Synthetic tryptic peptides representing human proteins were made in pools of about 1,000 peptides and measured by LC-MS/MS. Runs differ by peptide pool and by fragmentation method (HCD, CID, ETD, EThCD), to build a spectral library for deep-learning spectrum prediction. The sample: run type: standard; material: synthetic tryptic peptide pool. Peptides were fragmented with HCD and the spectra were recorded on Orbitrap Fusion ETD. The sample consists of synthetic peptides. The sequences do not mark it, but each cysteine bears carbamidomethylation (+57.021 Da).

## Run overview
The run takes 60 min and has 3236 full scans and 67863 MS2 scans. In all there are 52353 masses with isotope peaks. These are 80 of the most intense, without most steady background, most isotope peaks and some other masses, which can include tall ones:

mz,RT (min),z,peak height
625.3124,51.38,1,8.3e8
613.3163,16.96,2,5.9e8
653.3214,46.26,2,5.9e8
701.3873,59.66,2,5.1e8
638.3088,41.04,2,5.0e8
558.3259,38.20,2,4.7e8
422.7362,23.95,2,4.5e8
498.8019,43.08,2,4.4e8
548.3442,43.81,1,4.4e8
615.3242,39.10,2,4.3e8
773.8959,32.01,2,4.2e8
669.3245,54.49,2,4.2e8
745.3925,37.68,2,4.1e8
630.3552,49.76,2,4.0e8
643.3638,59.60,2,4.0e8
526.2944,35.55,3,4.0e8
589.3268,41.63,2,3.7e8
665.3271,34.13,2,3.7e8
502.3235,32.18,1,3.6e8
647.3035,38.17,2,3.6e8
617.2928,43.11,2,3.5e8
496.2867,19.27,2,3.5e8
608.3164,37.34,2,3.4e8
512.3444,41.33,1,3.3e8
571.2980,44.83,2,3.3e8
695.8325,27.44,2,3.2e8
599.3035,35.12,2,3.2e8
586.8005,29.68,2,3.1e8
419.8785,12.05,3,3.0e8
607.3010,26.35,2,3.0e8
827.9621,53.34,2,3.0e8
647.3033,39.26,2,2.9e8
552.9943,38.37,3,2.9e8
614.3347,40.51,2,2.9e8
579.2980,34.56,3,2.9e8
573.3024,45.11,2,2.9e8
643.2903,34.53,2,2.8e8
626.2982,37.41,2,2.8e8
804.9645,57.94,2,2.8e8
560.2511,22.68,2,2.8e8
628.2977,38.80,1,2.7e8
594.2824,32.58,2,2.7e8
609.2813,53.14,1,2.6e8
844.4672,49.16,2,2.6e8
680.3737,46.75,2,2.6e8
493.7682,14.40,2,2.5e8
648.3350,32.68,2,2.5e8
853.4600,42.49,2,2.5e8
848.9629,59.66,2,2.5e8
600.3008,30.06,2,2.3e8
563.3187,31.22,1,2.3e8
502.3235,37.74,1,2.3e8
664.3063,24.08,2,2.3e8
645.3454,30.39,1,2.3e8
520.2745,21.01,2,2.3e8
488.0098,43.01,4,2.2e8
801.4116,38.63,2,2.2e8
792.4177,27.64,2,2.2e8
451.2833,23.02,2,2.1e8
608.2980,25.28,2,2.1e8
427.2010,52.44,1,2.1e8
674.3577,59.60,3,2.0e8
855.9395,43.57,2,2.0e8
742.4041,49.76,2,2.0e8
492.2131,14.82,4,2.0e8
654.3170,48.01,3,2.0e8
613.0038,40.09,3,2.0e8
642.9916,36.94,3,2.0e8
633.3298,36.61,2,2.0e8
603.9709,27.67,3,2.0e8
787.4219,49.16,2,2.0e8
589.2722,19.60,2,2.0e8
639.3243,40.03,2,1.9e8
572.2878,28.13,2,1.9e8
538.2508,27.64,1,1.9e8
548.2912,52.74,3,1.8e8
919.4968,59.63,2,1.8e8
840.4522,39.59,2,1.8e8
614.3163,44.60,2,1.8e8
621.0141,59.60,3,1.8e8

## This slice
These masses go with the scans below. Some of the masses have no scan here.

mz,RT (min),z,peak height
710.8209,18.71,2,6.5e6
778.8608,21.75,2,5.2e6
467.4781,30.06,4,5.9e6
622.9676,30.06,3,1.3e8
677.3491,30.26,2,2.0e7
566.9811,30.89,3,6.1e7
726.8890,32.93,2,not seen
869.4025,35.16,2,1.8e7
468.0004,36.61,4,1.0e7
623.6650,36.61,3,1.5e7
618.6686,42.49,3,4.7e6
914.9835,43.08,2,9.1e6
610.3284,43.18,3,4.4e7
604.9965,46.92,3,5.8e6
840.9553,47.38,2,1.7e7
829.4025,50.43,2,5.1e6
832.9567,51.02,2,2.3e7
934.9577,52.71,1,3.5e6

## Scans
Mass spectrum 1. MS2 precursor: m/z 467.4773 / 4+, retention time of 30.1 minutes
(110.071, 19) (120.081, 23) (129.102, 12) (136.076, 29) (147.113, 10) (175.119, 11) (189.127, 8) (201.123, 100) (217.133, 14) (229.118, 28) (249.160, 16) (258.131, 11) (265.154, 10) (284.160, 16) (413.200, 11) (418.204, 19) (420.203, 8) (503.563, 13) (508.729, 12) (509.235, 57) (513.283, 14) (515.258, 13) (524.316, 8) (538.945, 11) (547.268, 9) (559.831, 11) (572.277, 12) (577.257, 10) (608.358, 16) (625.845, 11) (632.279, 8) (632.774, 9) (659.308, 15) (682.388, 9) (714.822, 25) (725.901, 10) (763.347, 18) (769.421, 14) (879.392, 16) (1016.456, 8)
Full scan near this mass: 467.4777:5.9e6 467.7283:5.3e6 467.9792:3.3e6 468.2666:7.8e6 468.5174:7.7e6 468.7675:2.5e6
Ions assigned:
- y1, 175.119
- y3, 418.204
- y4, 515.258
- y4++, 258.131
- y5, 572.277
- y6, 659.308
- y8, 879.392
- y9, 1016.456
- y9++, 508.729
- y10++, 577.257
- y12++, 714.822
- y13++, 763.347
- y13+++, 509.235
- b2, 229.118
- y11-H2O++, 632.279
- y11-NH3++, 632.774
- a2, 201.123
- Imm-H, 110.071
- Imm-F, 120.081
- Imm-Y, 136.076
Ranked matches:
#1 DILPFQHHGYSGPNER, 99%

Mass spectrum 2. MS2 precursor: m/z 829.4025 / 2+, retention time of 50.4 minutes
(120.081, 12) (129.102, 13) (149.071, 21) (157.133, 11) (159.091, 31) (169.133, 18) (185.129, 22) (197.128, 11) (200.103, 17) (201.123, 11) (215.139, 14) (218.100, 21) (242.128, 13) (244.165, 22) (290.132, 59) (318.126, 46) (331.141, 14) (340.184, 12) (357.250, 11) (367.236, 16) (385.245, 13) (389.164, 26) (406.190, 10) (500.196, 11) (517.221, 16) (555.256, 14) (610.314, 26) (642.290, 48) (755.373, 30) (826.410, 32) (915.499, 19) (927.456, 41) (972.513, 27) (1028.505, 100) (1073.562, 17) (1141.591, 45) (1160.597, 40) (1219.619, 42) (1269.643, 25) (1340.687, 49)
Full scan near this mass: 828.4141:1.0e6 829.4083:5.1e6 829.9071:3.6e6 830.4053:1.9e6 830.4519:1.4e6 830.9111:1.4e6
Ions assigned:
- y4, 555.256
- y5, 642.290
- y6, 755.373
- y7, 826.410
- y8, 927.456
- y9, 1028.505
- y10, 1141.591
- y11, 1269.643
- y12, 1340.687
- b2, 318.126
- b3, 389.164
- b4, 517.221
- y1-H2O, 129.102
- b4-NH3, 500.196
- a2, 290.132
- int. AI-CO, 157.133
- int. AI, 185.129
- int. IT-H2O, 197.128
- int. AQ, 200.103
- int. IS, 201.123
- int. IT, 215.139
- int. MAQ, 331.141
- Imm-F, 120.081
- Imm-W, 159.091
Ranked matches:
#1 WMAQITTAISCFTK, 90%

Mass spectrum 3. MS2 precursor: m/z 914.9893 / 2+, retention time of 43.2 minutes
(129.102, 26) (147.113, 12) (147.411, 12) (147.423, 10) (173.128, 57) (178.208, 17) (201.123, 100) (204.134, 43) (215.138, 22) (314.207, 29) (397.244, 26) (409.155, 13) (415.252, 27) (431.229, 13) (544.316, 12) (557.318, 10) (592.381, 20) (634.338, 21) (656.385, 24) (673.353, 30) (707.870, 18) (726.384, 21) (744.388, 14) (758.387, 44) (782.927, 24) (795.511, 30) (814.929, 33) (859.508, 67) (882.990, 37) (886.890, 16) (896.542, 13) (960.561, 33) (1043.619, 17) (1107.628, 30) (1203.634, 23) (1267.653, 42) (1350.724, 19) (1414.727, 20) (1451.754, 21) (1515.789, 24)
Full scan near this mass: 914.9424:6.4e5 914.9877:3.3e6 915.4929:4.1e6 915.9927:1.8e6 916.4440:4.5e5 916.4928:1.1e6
Ions assigned:
- y1, 147.113
- y2, 204.134
- y8, 859.508
- y9, 960.561
- y10, 1107.628
- y11, 1267.653
- y12, 1414.727
- y12++, 707.870
- y13++, 758.387
- y14++, 814.929
- b2, 201.123
- b3, 314.207
- b4, 415.252
- y1-H2O, 129.102
- y8-CH4SO, 795.511
- y10-CH4SO, 1043.619
- y12-CH4SO, 1350.724
- y13-CH4SO, 1451.754
- y13-CH4SO++, 726.384
- y14-CH4SO++, 782.927
- b4-H2O, 397.244
- b5-H2O, 544.316
- a2, 173.128
- parent-CH4SO++, 882.990
- int. IT, 215.138
- int. TFC, 409.155
- int. LM(ox)AV, 431.229
- int. PKLM(ox)A, 557.318
- int. PKLM(ox)AV, 656.385
Ranked matches:
#1 TVITFCFTPKLM(ox)AVGK, 99%

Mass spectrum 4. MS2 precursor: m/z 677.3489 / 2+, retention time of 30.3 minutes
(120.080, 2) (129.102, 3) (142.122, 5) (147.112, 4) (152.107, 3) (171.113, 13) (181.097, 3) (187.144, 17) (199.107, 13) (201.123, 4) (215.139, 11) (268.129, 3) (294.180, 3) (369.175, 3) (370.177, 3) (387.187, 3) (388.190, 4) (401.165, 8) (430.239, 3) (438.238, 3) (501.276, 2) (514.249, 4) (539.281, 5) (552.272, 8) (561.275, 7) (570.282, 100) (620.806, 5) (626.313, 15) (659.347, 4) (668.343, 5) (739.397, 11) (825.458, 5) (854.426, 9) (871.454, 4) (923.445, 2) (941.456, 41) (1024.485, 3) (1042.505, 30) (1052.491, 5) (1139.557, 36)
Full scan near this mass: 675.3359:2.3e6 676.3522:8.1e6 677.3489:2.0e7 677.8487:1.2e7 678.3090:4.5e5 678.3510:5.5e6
Ions assigned:
- y1, 147.112
- y2, 294.180
- y4, 438.238
- y5, 539.281
- y6, 626.313
- y7, 739.397
- y8, 854.426
- y9, 941.456
- y10, 1042.505
- y11, 1139.557
- y11++, 570.282
- y12++, 620.806
- b2, 215.139
- y1-H2O, 129.102
- y9-H2O, 923.445
- y10-H2O, 1024.485
- y11-H2O++, 561.275
- a2, 187.144
- parent-H2O++, 668.343
- int. TP-CO, 171.113
- int. TP-H2O, 181.097
- int. TP, 199.107
- int. IS, 201.123
- int. TPTS, 387.187
- int. PTSD, 401.165
- int. PTSDI, 514.249
- Imm-F, 120.080
Ranked matches:
#1 LTPTSDISTGSFK, 99%

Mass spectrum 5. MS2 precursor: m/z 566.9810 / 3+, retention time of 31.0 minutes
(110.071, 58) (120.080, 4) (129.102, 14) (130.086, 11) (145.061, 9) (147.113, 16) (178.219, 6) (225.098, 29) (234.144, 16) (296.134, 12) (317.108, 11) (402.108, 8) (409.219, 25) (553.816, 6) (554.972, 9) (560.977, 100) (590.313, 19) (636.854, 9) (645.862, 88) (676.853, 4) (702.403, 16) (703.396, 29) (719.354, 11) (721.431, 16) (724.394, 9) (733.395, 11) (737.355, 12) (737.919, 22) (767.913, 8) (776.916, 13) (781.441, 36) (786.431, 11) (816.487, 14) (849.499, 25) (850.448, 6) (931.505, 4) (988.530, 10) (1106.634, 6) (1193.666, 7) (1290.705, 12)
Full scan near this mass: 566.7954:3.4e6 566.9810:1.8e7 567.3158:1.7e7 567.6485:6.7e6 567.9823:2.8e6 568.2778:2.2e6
Ions assigned:
- y1, 147.113
- y2, 234.144
- y6, 721.431
- y7, 849.499
- y10, 1106.634
- y10++, 553.816
- y11, 1193.666
- y12, 1290.705
- y12++, 645.862
- y13++, 702.403
- y14++, 737.919
- y15++, 781.441
- b2, 225.098
- b3, 296.134
- b4, 409.219
- b8, 737.355
- b9, 850.448
- b13++, 676.853
- b14++, 733.395
- b15++, 776.916
- y1-H2O, 129.102
- y1-NH3, 130.086
- y12-H2O++, 636.854
- b8-H2O, 719.354
- b14-H2O++, 724.394
- b15-H2O++, 767.913
- parent-H2O+++, 560.977
- int. SG, 145.061
- Imm-H, 110.071
- Imm-F, 120.080
Ranked matches:
#1 HSALPSGSLQFRALSK, 99%

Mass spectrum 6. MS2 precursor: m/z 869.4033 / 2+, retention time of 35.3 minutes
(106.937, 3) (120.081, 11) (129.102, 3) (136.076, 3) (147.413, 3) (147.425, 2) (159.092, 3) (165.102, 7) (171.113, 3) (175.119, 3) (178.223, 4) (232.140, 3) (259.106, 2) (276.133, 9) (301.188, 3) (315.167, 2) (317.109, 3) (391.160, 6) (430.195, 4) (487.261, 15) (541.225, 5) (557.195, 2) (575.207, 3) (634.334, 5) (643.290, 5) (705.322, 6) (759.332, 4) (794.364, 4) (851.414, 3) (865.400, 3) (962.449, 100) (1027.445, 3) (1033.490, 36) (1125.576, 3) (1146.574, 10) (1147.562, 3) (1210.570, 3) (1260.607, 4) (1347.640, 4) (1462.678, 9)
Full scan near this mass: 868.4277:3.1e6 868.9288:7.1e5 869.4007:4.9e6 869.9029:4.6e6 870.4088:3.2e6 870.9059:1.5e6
Ions assigned:
- y1, 175.119
- y2, 232.140
- y5, 487.261
- y6, 634.334
- y7, 794.364
- y8, 865.400
- y9, 962.449
- y10, 1033.490
- y11, 1146.574
- y12, 1260.607
- y13, 1347.640
- y14, 1462.678
- b2, 276.133
- b3, 391.160
- b6, 705.322
- b2-NH3, 259.106
- b5-NH3, 575.207
- b7-NH3, 759.332
- int. SNL, 315.167
- int. DSN, 317.109
- int. DSNL, 430.195
- Imm-F, 120.081
- y11 isotope, 1147.562
Ranked matches:
#1 FQDSNLAPACFPGTGR, 99%

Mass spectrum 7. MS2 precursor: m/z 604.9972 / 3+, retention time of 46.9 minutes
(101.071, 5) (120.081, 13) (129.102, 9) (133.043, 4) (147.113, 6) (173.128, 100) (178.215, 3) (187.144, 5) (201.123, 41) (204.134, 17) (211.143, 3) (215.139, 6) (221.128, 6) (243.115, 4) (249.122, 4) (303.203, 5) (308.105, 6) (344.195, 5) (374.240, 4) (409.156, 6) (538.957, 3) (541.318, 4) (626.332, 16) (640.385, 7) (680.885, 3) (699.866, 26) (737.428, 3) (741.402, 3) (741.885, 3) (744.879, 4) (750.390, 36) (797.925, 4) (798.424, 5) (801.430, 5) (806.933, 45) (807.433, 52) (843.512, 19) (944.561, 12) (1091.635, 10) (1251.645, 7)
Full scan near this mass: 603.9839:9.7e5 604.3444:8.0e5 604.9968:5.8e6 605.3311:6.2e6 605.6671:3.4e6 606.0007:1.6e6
Compared with scan 3, this peptide measures about 15.99 Da lighter. Shared peaks include that scan's b2, y1 and y2. Shifted by that mass, divided by the ion's charge: scan 3's y8 to 843.512, y9 to 944.561, y10 to 1091.635, y12++ to 699.866, y13++ to 750.390.
Ions assigned:
- y1, 147.113
- y2, 204.134
- y3, 303.203
- y4, 374.240
- y8, 843.512
- y9, 944.561
- y10, 1091.635
- y11++, 626.332
- y12++, 699.866
- y13++, 750.390
- y14++, 806.933
- b2, 201.123
- y1-H2O, 129.102
- y13-NH3++, 741.885
- y14-H2O++, 797.925
- y14-NH3++, 798.424
- a2, 173.128
- int. IT-CO, 187.144
- int. IT, 215.139
- int. TF-CO, 221.128
- int. TF, 249.122
- int. FC, 308.105
- int. TFC, 409.156
- int. PKLMA, 541.318
- int. PKLMAV, 640.385
- Imm-F, 120.081
- Imm-C(cam), 133.043
- y14++ isotope, 807.433
Ranked matches:
#1 TVITFCFTPKLMAVGK, 99%

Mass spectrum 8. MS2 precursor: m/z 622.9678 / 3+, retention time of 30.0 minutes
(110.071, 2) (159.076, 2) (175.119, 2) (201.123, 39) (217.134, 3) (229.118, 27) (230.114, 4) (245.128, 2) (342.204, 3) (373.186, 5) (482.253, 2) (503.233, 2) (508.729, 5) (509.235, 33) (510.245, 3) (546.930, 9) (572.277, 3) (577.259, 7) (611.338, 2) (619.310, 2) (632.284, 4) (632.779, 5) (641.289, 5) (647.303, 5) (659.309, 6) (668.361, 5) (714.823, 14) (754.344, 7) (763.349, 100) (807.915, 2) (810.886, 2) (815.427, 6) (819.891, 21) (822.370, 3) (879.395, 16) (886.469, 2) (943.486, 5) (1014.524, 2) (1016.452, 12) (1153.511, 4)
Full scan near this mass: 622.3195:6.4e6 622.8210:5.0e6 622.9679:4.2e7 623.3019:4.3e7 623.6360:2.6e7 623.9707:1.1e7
Same neutral mass as scan 1, in a different charge state and at about the same time. The peaks in common include scan 1's y6, y8, y9, y9++, y10++, y12++, y13++ and y13+++.
Ions assigned:
- y1, 175.119
- y5, 572.277
- y6, 659.309
- y7, 822.370
- y8, 879.395
- y9, 1016.452
- y9++, 508.729
- y10, 1153.511
- y10++, 577.259
- y11++, 641.289
- y12++, 714.823
- y13++, 763.349
- y13+++, 509.235
- y14++, 819.891
- y14+++, 546.930
- b2, 229.118
- b3, 342.204
- y11-H2O++, 632.284
- y11-NH3++, 632.779
- y13-H2O++, 754.344
- y14-H2O++, 810.886
- a2, 201.123
- int. PF-CO, 217.134
- int. PF, 245.128
- int. PFQ, 373.186
- int. PFQH, 510.245
- int. PFQHH, 647.303
- Imm-H, 110.071
Ranked matches:
#1 DILPFQHHGYSGPNER, 99%

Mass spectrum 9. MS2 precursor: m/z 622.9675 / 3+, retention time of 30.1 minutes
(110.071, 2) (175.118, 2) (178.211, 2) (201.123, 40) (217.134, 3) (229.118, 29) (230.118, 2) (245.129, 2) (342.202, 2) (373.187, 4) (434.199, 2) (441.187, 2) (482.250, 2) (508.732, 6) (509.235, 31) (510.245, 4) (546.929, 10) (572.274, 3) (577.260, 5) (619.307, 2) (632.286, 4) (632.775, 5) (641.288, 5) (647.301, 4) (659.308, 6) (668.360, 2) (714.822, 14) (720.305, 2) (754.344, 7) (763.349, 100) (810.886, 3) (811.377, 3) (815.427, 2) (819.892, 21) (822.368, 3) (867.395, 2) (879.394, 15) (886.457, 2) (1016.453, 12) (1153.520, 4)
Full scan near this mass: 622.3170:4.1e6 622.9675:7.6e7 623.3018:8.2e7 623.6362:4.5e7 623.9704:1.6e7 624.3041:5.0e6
The same neutral mass as scan 1, in a different charge state and at about the same time. Shared peaks include scan 1's y6, y8, y9, y9++, y10++, y12++, y13++ and y13+++.
Ions assigned:
- y1, 175.118
- y5, 572.274
- y6, 659.308
- y7, 822.368
- y8, 879.394
- y9, 1016.453
- y9++, 508.732
- y10, 1153.520
- y10++, 577.260
- y11++, 641.288
- y12++, 714.822
- y13++, 763.349
- y13+++, 509.235
- y14++, 819.892
- y14+++, 546.929
- b2, 229.118
- b3, 342.202
- y11-H2O++, 632.286
- y11-NH3++, 632.775
- y13-H2O++, 754.344
- y14-H2O++, 810.886
- y14-NH3++, 811.377
- a2, 201.123
- int. PF-CO, 217.134
- int. PF, 245.129
- int. PFQ, 373.187
- int. PFQH, 510.245
- int. PFQHH, 647.301
- Imm-H, 110.071
- b2 isotope, 230.118
Ranked matches:
#1 DILPFQHHGYSGPNER, 99%

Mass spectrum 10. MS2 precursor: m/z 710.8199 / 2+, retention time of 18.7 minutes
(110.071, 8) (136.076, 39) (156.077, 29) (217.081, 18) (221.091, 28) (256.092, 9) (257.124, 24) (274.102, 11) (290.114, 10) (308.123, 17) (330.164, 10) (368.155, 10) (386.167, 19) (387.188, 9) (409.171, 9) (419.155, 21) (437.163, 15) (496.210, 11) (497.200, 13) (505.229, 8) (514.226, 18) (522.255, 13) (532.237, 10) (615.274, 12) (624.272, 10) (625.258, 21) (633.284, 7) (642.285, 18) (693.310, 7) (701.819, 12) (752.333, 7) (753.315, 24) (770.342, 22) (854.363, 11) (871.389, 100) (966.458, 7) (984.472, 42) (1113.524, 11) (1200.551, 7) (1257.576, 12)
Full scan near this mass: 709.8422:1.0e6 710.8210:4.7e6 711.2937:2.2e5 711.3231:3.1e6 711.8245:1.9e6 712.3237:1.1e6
Ions assigned:
- y1, 156.077
- y2, 257.124
- y3, 386.167
- y4, 514.226
- y5, 642.285
- y6, 770.342
- y7, 871.389
- y8, 984.472
- y9, 1113.524
- y10, 1200.551
- y11, 1257.576
- b2, 221.091
- b3, 308.123
- b4, 437.163
- y3-H2O, 368.155
- y4-H2O, 496.210
- y4-NH3, 497.200
- y5-H2O, 624.272
- y5-NH3, 625.258
- y6-H2O, 752.333
- y6-NH3, 753.315
- y7-NH3, 854.363
- y8-H2O, 966.458
- b3-H2O, 290.114
- b4-H2O, 419.155
- b5-H2O, 532.237
- b6-H2O, 633.284
- a4, 409.171
- parent-H2O++, 701.819
- int. SE, 217.081
- int. GSE-H2O, 256.092
- int. GSE, 274.102
- int. SEL, 330.164
- int. GSEL, 387.188
- Imm-H, 110.071
- Imm-Y, 136.076
Ranked matches:
#1 YGSELTQQQETH, 99%

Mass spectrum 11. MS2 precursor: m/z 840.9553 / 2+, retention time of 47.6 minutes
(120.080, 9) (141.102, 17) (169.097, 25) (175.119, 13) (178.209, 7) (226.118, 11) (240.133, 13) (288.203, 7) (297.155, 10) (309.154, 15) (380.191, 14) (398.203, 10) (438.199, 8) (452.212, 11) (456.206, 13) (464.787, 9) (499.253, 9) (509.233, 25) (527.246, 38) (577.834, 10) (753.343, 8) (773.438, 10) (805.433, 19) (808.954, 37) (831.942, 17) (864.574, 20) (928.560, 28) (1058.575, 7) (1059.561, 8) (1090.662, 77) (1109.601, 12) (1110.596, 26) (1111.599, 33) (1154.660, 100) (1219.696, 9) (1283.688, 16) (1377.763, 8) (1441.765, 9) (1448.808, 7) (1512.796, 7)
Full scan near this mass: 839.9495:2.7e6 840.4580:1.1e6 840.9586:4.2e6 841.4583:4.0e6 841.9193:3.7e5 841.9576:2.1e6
Ions assigned:
- y1, 175.119
- y2, 288.203
- y8, 928.560
- y8++, 464.787
- y10, 1154.660
- y10++, 577.834
- y11, 1283.688
- y13, 1441.765
- y14, 1512.796
- y15++, 805.433
- b2, 169.097
- b3, 240.133
- b4, 297.155
- b5, 398.203
- b6, 527.246
- b8, 753.343
- y8-CH4SO, 864.574
- y10-CH4SO, 1090.662
- y11-CH4SO, 1219.696
- y13-CH4SO, 1377.763
- y14-CH4SO, 1448.808
- y15-CH4SO++, 773.438
- b5-H2O, 380.191
- b6-H2O, 509.233
- a2, 141.102
- a6, 499.253
- parent-CH4SO++, 808.954
- parent-H2O++, 831.942
- int. PAG, 226.118
- int. PAGTE, 456.206
Ranked matches:
#1 APAGTEPEPIAM(ox)LVLR, 99%

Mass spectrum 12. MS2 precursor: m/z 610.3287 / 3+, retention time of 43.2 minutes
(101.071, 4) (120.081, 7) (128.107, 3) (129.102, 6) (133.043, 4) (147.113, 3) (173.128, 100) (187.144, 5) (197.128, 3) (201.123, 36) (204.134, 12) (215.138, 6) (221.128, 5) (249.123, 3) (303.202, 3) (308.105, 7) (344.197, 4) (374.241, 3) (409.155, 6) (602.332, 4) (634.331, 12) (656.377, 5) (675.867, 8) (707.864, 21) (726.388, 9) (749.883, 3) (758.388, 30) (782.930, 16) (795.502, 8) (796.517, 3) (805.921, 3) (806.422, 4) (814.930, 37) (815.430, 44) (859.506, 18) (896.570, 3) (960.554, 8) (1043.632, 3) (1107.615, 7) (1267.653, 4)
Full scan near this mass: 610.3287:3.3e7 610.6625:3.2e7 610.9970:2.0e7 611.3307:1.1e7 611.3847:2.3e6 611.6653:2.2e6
The same neutral mass as scan 3, at another charge and at about the same time. Recurring here: scan 3's y2, y8, y9, y10, y11, y12++, y13++ and y14++.
Ions assigned:
- y1, 147.113
- y2, 204.134
- y3, 303.202
- y4, 374.241
- y8, 859.506
- y9, 960.554
- y10, 1107.615
- y11, 1267.653
- y11++, 634.331
- y12++, 707.864
- y13++, 758.388
- y14++, 814.930
- b2, 201.123
- y1-H2O, 129.102
- y8-CH4SO, 795.502
- y10-CH4SO, 1043.632
- y11-CH4SO++, 602.332
- y12-CH4SO++, 675.867
- y13-CH4SO++, 726.388
- y14-CH4SO++, 782.930
- y14-H2O++, 805.921
- y14-NH3++, 806.422
- a2, 173.128
- int. IT-CO, 187.144
- int. IT-H2O, 197.128
- int. IT, 215.138
- int. TF-CO, 221.128
- int. TF, 249.123
- int. FC, 308.105
- int. TFC, 409.155
- int. PKLM(ox)AV, 656.377
- Imm-F, 120.081
- Imm-C(cam), 133.043
- y8-CH4SO isotope, 796.517
- y14++ isotope, 815.430
Ranked matches:
#1 TVITFCFTPKLM(ox)AVGK, 99%

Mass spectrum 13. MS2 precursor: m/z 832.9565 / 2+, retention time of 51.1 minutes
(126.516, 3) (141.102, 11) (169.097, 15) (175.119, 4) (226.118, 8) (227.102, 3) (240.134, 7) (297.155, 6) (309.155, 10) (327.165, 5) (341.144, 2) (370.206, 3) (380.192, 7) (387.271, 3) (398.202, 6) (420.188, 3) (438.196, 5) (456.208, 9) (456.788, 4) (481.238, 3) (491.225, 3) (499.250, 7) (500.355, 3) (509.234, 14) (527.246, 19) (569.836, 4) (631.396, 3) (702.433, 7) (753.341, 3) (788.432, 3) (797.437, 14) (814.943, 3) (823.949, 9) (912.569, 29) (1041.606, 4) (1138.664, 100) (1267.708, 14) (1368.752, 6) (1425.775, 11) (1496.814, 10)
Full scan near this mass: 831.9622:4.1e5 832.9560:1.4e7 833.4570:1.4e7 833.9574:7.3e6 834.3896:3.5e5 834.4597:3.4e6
Against scan 11, this peptide measures about 16.00 Da lighter. Recurring here: scan 11's b2, b3, b4, b5, b6, b8 and y1. Moved by the same mass, divided by the ion's charge: that scan's y8 to 912.569, y8++ to 456.788, y10 to 1138.664, y10++ to 569.836, y11 to 1267.708.
Ions assigned:
- y1, 175.119
- y3, 387.271
- y4, 500.355
- y5, 631.396
- y6, 702.433
- y8, 912.569
- y8++, 456.788
- y9, 1041.606
- y10, 1138.664
- y10++, 569.836
- y11, 1267.708
- y12, 1368.752
- y13, 1425.775
- y14, 1496.814
- y15++, 797.437
- b2, 169.097
- b3, 240.134
- b4, 297.155
- b5, 398.202
- b6, 527.246
- b8, 753.341
- y15-H2O++, 788.432
- b5-H2O, 380.192
- b6-H2O, 509.234
- a2, 141.102
- a5, 370.206
- a6, 499.250
- parent-H2O++, 823.949
- int. PAG, 226.118
- int. EP, 227.102
- int. PAGT, 327.165
- int. PAGTE, 456.208
Ranked matches:
#1 APAGTEPEPIAMLVLR, 99%

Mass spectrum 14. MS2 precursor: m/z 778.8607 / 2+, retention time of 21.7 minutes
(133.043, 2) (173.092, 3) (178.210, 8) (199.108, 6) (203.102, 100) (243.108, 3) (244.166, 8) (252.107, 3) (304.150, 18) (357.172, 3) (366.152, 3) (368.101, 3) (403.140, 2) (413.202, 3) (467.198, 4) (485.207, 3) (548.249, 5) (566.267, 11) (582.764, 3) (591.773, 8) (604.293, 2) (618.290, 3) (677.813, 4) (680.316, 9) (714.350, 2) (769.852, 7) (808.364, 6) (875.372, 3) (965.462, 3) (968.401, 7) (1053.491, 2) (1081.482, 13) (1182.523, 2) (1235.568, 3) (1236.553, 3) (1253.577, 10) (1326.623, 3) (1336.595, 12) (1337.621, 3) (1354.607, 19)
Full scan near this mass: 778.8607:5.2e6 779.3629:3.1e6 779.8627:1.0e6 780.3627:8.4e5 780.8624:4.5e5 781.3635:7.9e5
Ions assigned:
- y2, 203.102
- y3, 304.150
- b3, 252.107
- b4, 366.152
- b5, 467.198
- b6, 566.267
- b7, 680.316
- b8, 808.364
- b9, 968.401
- b10, 1081.482
- b11, 1182.523
- b11++, 591.773
- b12, 1253.577
- b13, 1354.607
- b13++, 677.813
- y4-H2O, 357.172
- b6-H2O, 548.249
- b11-H2O++, 582.764
- b12-H2O, 1235.568
- b12-NH3, 1236.553
- b12-H2O++, 618.290
- b13-H2O, 1336.595
- a10, 1053.491
- a13, 1326.623
- parent-H2O++, 769.852
- int. TA, 173.092
- int. TP, 199.108
- int. NQ, 243.108
- int. NQC, 403.140
- Imm-C(cam), 133.043
- b13-H2O isotope, 1337.621
Ranked matches:
#1 GGHNTVNQCLTATPS, 99%

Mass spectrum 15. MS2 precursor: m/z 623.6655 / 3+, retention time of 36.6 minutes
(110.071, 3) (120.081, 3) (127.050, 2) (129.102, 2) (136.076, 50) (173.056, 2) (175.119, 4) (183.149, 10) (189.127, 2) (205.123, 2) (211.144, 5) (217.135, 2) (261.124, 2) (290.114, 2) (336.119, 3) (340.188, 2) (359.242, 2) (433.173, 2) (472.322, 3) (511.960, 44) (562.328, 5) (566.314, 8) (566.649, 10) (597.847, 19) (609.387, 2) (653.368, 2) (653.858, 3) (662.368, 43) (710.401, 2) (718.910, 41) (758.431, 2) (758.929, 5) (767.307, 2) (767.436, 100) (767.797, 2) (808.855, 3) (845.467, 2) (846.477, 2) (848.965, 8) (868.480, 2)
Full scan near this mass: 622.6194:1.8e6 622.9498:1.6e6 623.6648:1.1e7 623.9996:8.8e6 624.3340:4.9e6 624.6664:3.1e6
Ions assigned:
- y1, 175.119
- y3, 359.242
- y4, 472.322
- y5, 609.387
- y7, 868.480
- y9++, 562.328
- y10++, 597.847
- y11++, 662.368
- y12++, 718.910
- y13++, 767.436
- y13+++, 511.960
- y14++, 848.965
- y14+++, 566.314
- b2, 173.056
- b3, 336.119
- b4, 433.173
- y11-H2O++, 653.368
- y11-NH3++, 653.858
- y12-NH3++, 710.401
- y13-H2O++, 758.431
- y13-NH3++, 758.929
- int. PL-CO, 183.149
- int. PL, 211.144
- int. YP, 261.124
- int. PLE, 340.188
- Imm-H, 110.071
- Imm-Y, 136.076
- y14+++ isotope, 566.649
Ranked matches:
#1 GDYPLEAVRMQHLIAR, 99%

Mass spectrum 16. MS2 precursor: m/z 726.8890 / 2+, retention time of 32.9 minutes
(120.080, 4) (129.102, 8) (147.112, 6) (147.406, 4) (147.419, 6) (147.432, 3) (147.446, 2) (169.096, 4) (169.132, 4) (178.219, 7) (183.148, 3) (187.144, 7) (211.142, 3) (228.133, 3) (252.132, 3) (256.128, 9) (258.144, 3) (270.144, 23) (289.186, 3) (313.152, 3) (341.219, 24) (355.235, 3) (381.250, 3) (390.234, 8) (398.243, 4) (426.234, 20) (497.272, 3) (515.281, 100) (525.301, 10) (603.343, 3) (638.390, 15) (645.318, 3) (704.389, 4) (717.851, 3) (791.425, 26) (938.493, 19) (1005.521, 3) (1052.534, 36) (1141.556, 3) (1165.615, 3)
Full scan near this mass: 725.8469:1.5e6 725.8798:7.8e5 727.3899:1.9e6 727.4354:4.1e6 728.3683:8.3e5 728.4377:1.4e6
Ions assigned:
- y1, 147.112
- y3, 289.186
- y4, 390.234
- y6, 603.343
- y7, 704.389
- y8, 791.425
- y9, 938.493
- y10, 1052.534
- y11, 1165.615
- b5, 515.281
- y1-H2O, 129.102
- b2-H2O, 169.096
- b3-H2O, 270.144
- b5-H2O, 497.272
- b6-NH3, 645.318
- int. IN, 228.133
- Imm-F, 120.080
Ranked matches:
#1 VSTINFSTNVTAAK, 99%

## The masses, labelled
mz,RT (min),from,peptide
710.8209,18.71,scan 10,YGSELTQQQETH
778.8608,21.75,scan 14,GGHNTVNQCLTATPS
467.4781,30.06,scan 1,DILPFQHHGYSGPNER
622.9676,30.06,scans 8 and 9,DILPFQHHGYSGPNER
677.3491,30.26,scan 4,LTPTSDISTGSFK
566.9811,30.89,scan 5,HSALPSGSLQFRALSK
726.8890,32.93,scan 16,VSTINFSTNVTAAK
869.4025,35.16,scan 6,FQDSNLAPACFPGTGR
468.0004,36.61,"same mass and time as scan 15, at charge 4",GDYPLEAVRMQHLIAR
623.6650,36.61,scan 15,GDYPLEAVRMQHLIAR
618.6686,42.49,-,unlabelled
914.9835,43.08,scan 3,TVITFCFTPKLM(ox)AVGK
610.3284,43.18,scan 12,TVITFCFTPKLM(ox)AVGK
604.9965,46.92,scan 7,TVITFCFTPKLMAVGK
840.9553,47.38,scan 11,APAGTEPEPIAM(ox)LVLR
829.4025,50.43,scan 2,WMAQITTAISCFTK
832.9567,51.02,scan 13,APAGTEPEPIAMLVLR
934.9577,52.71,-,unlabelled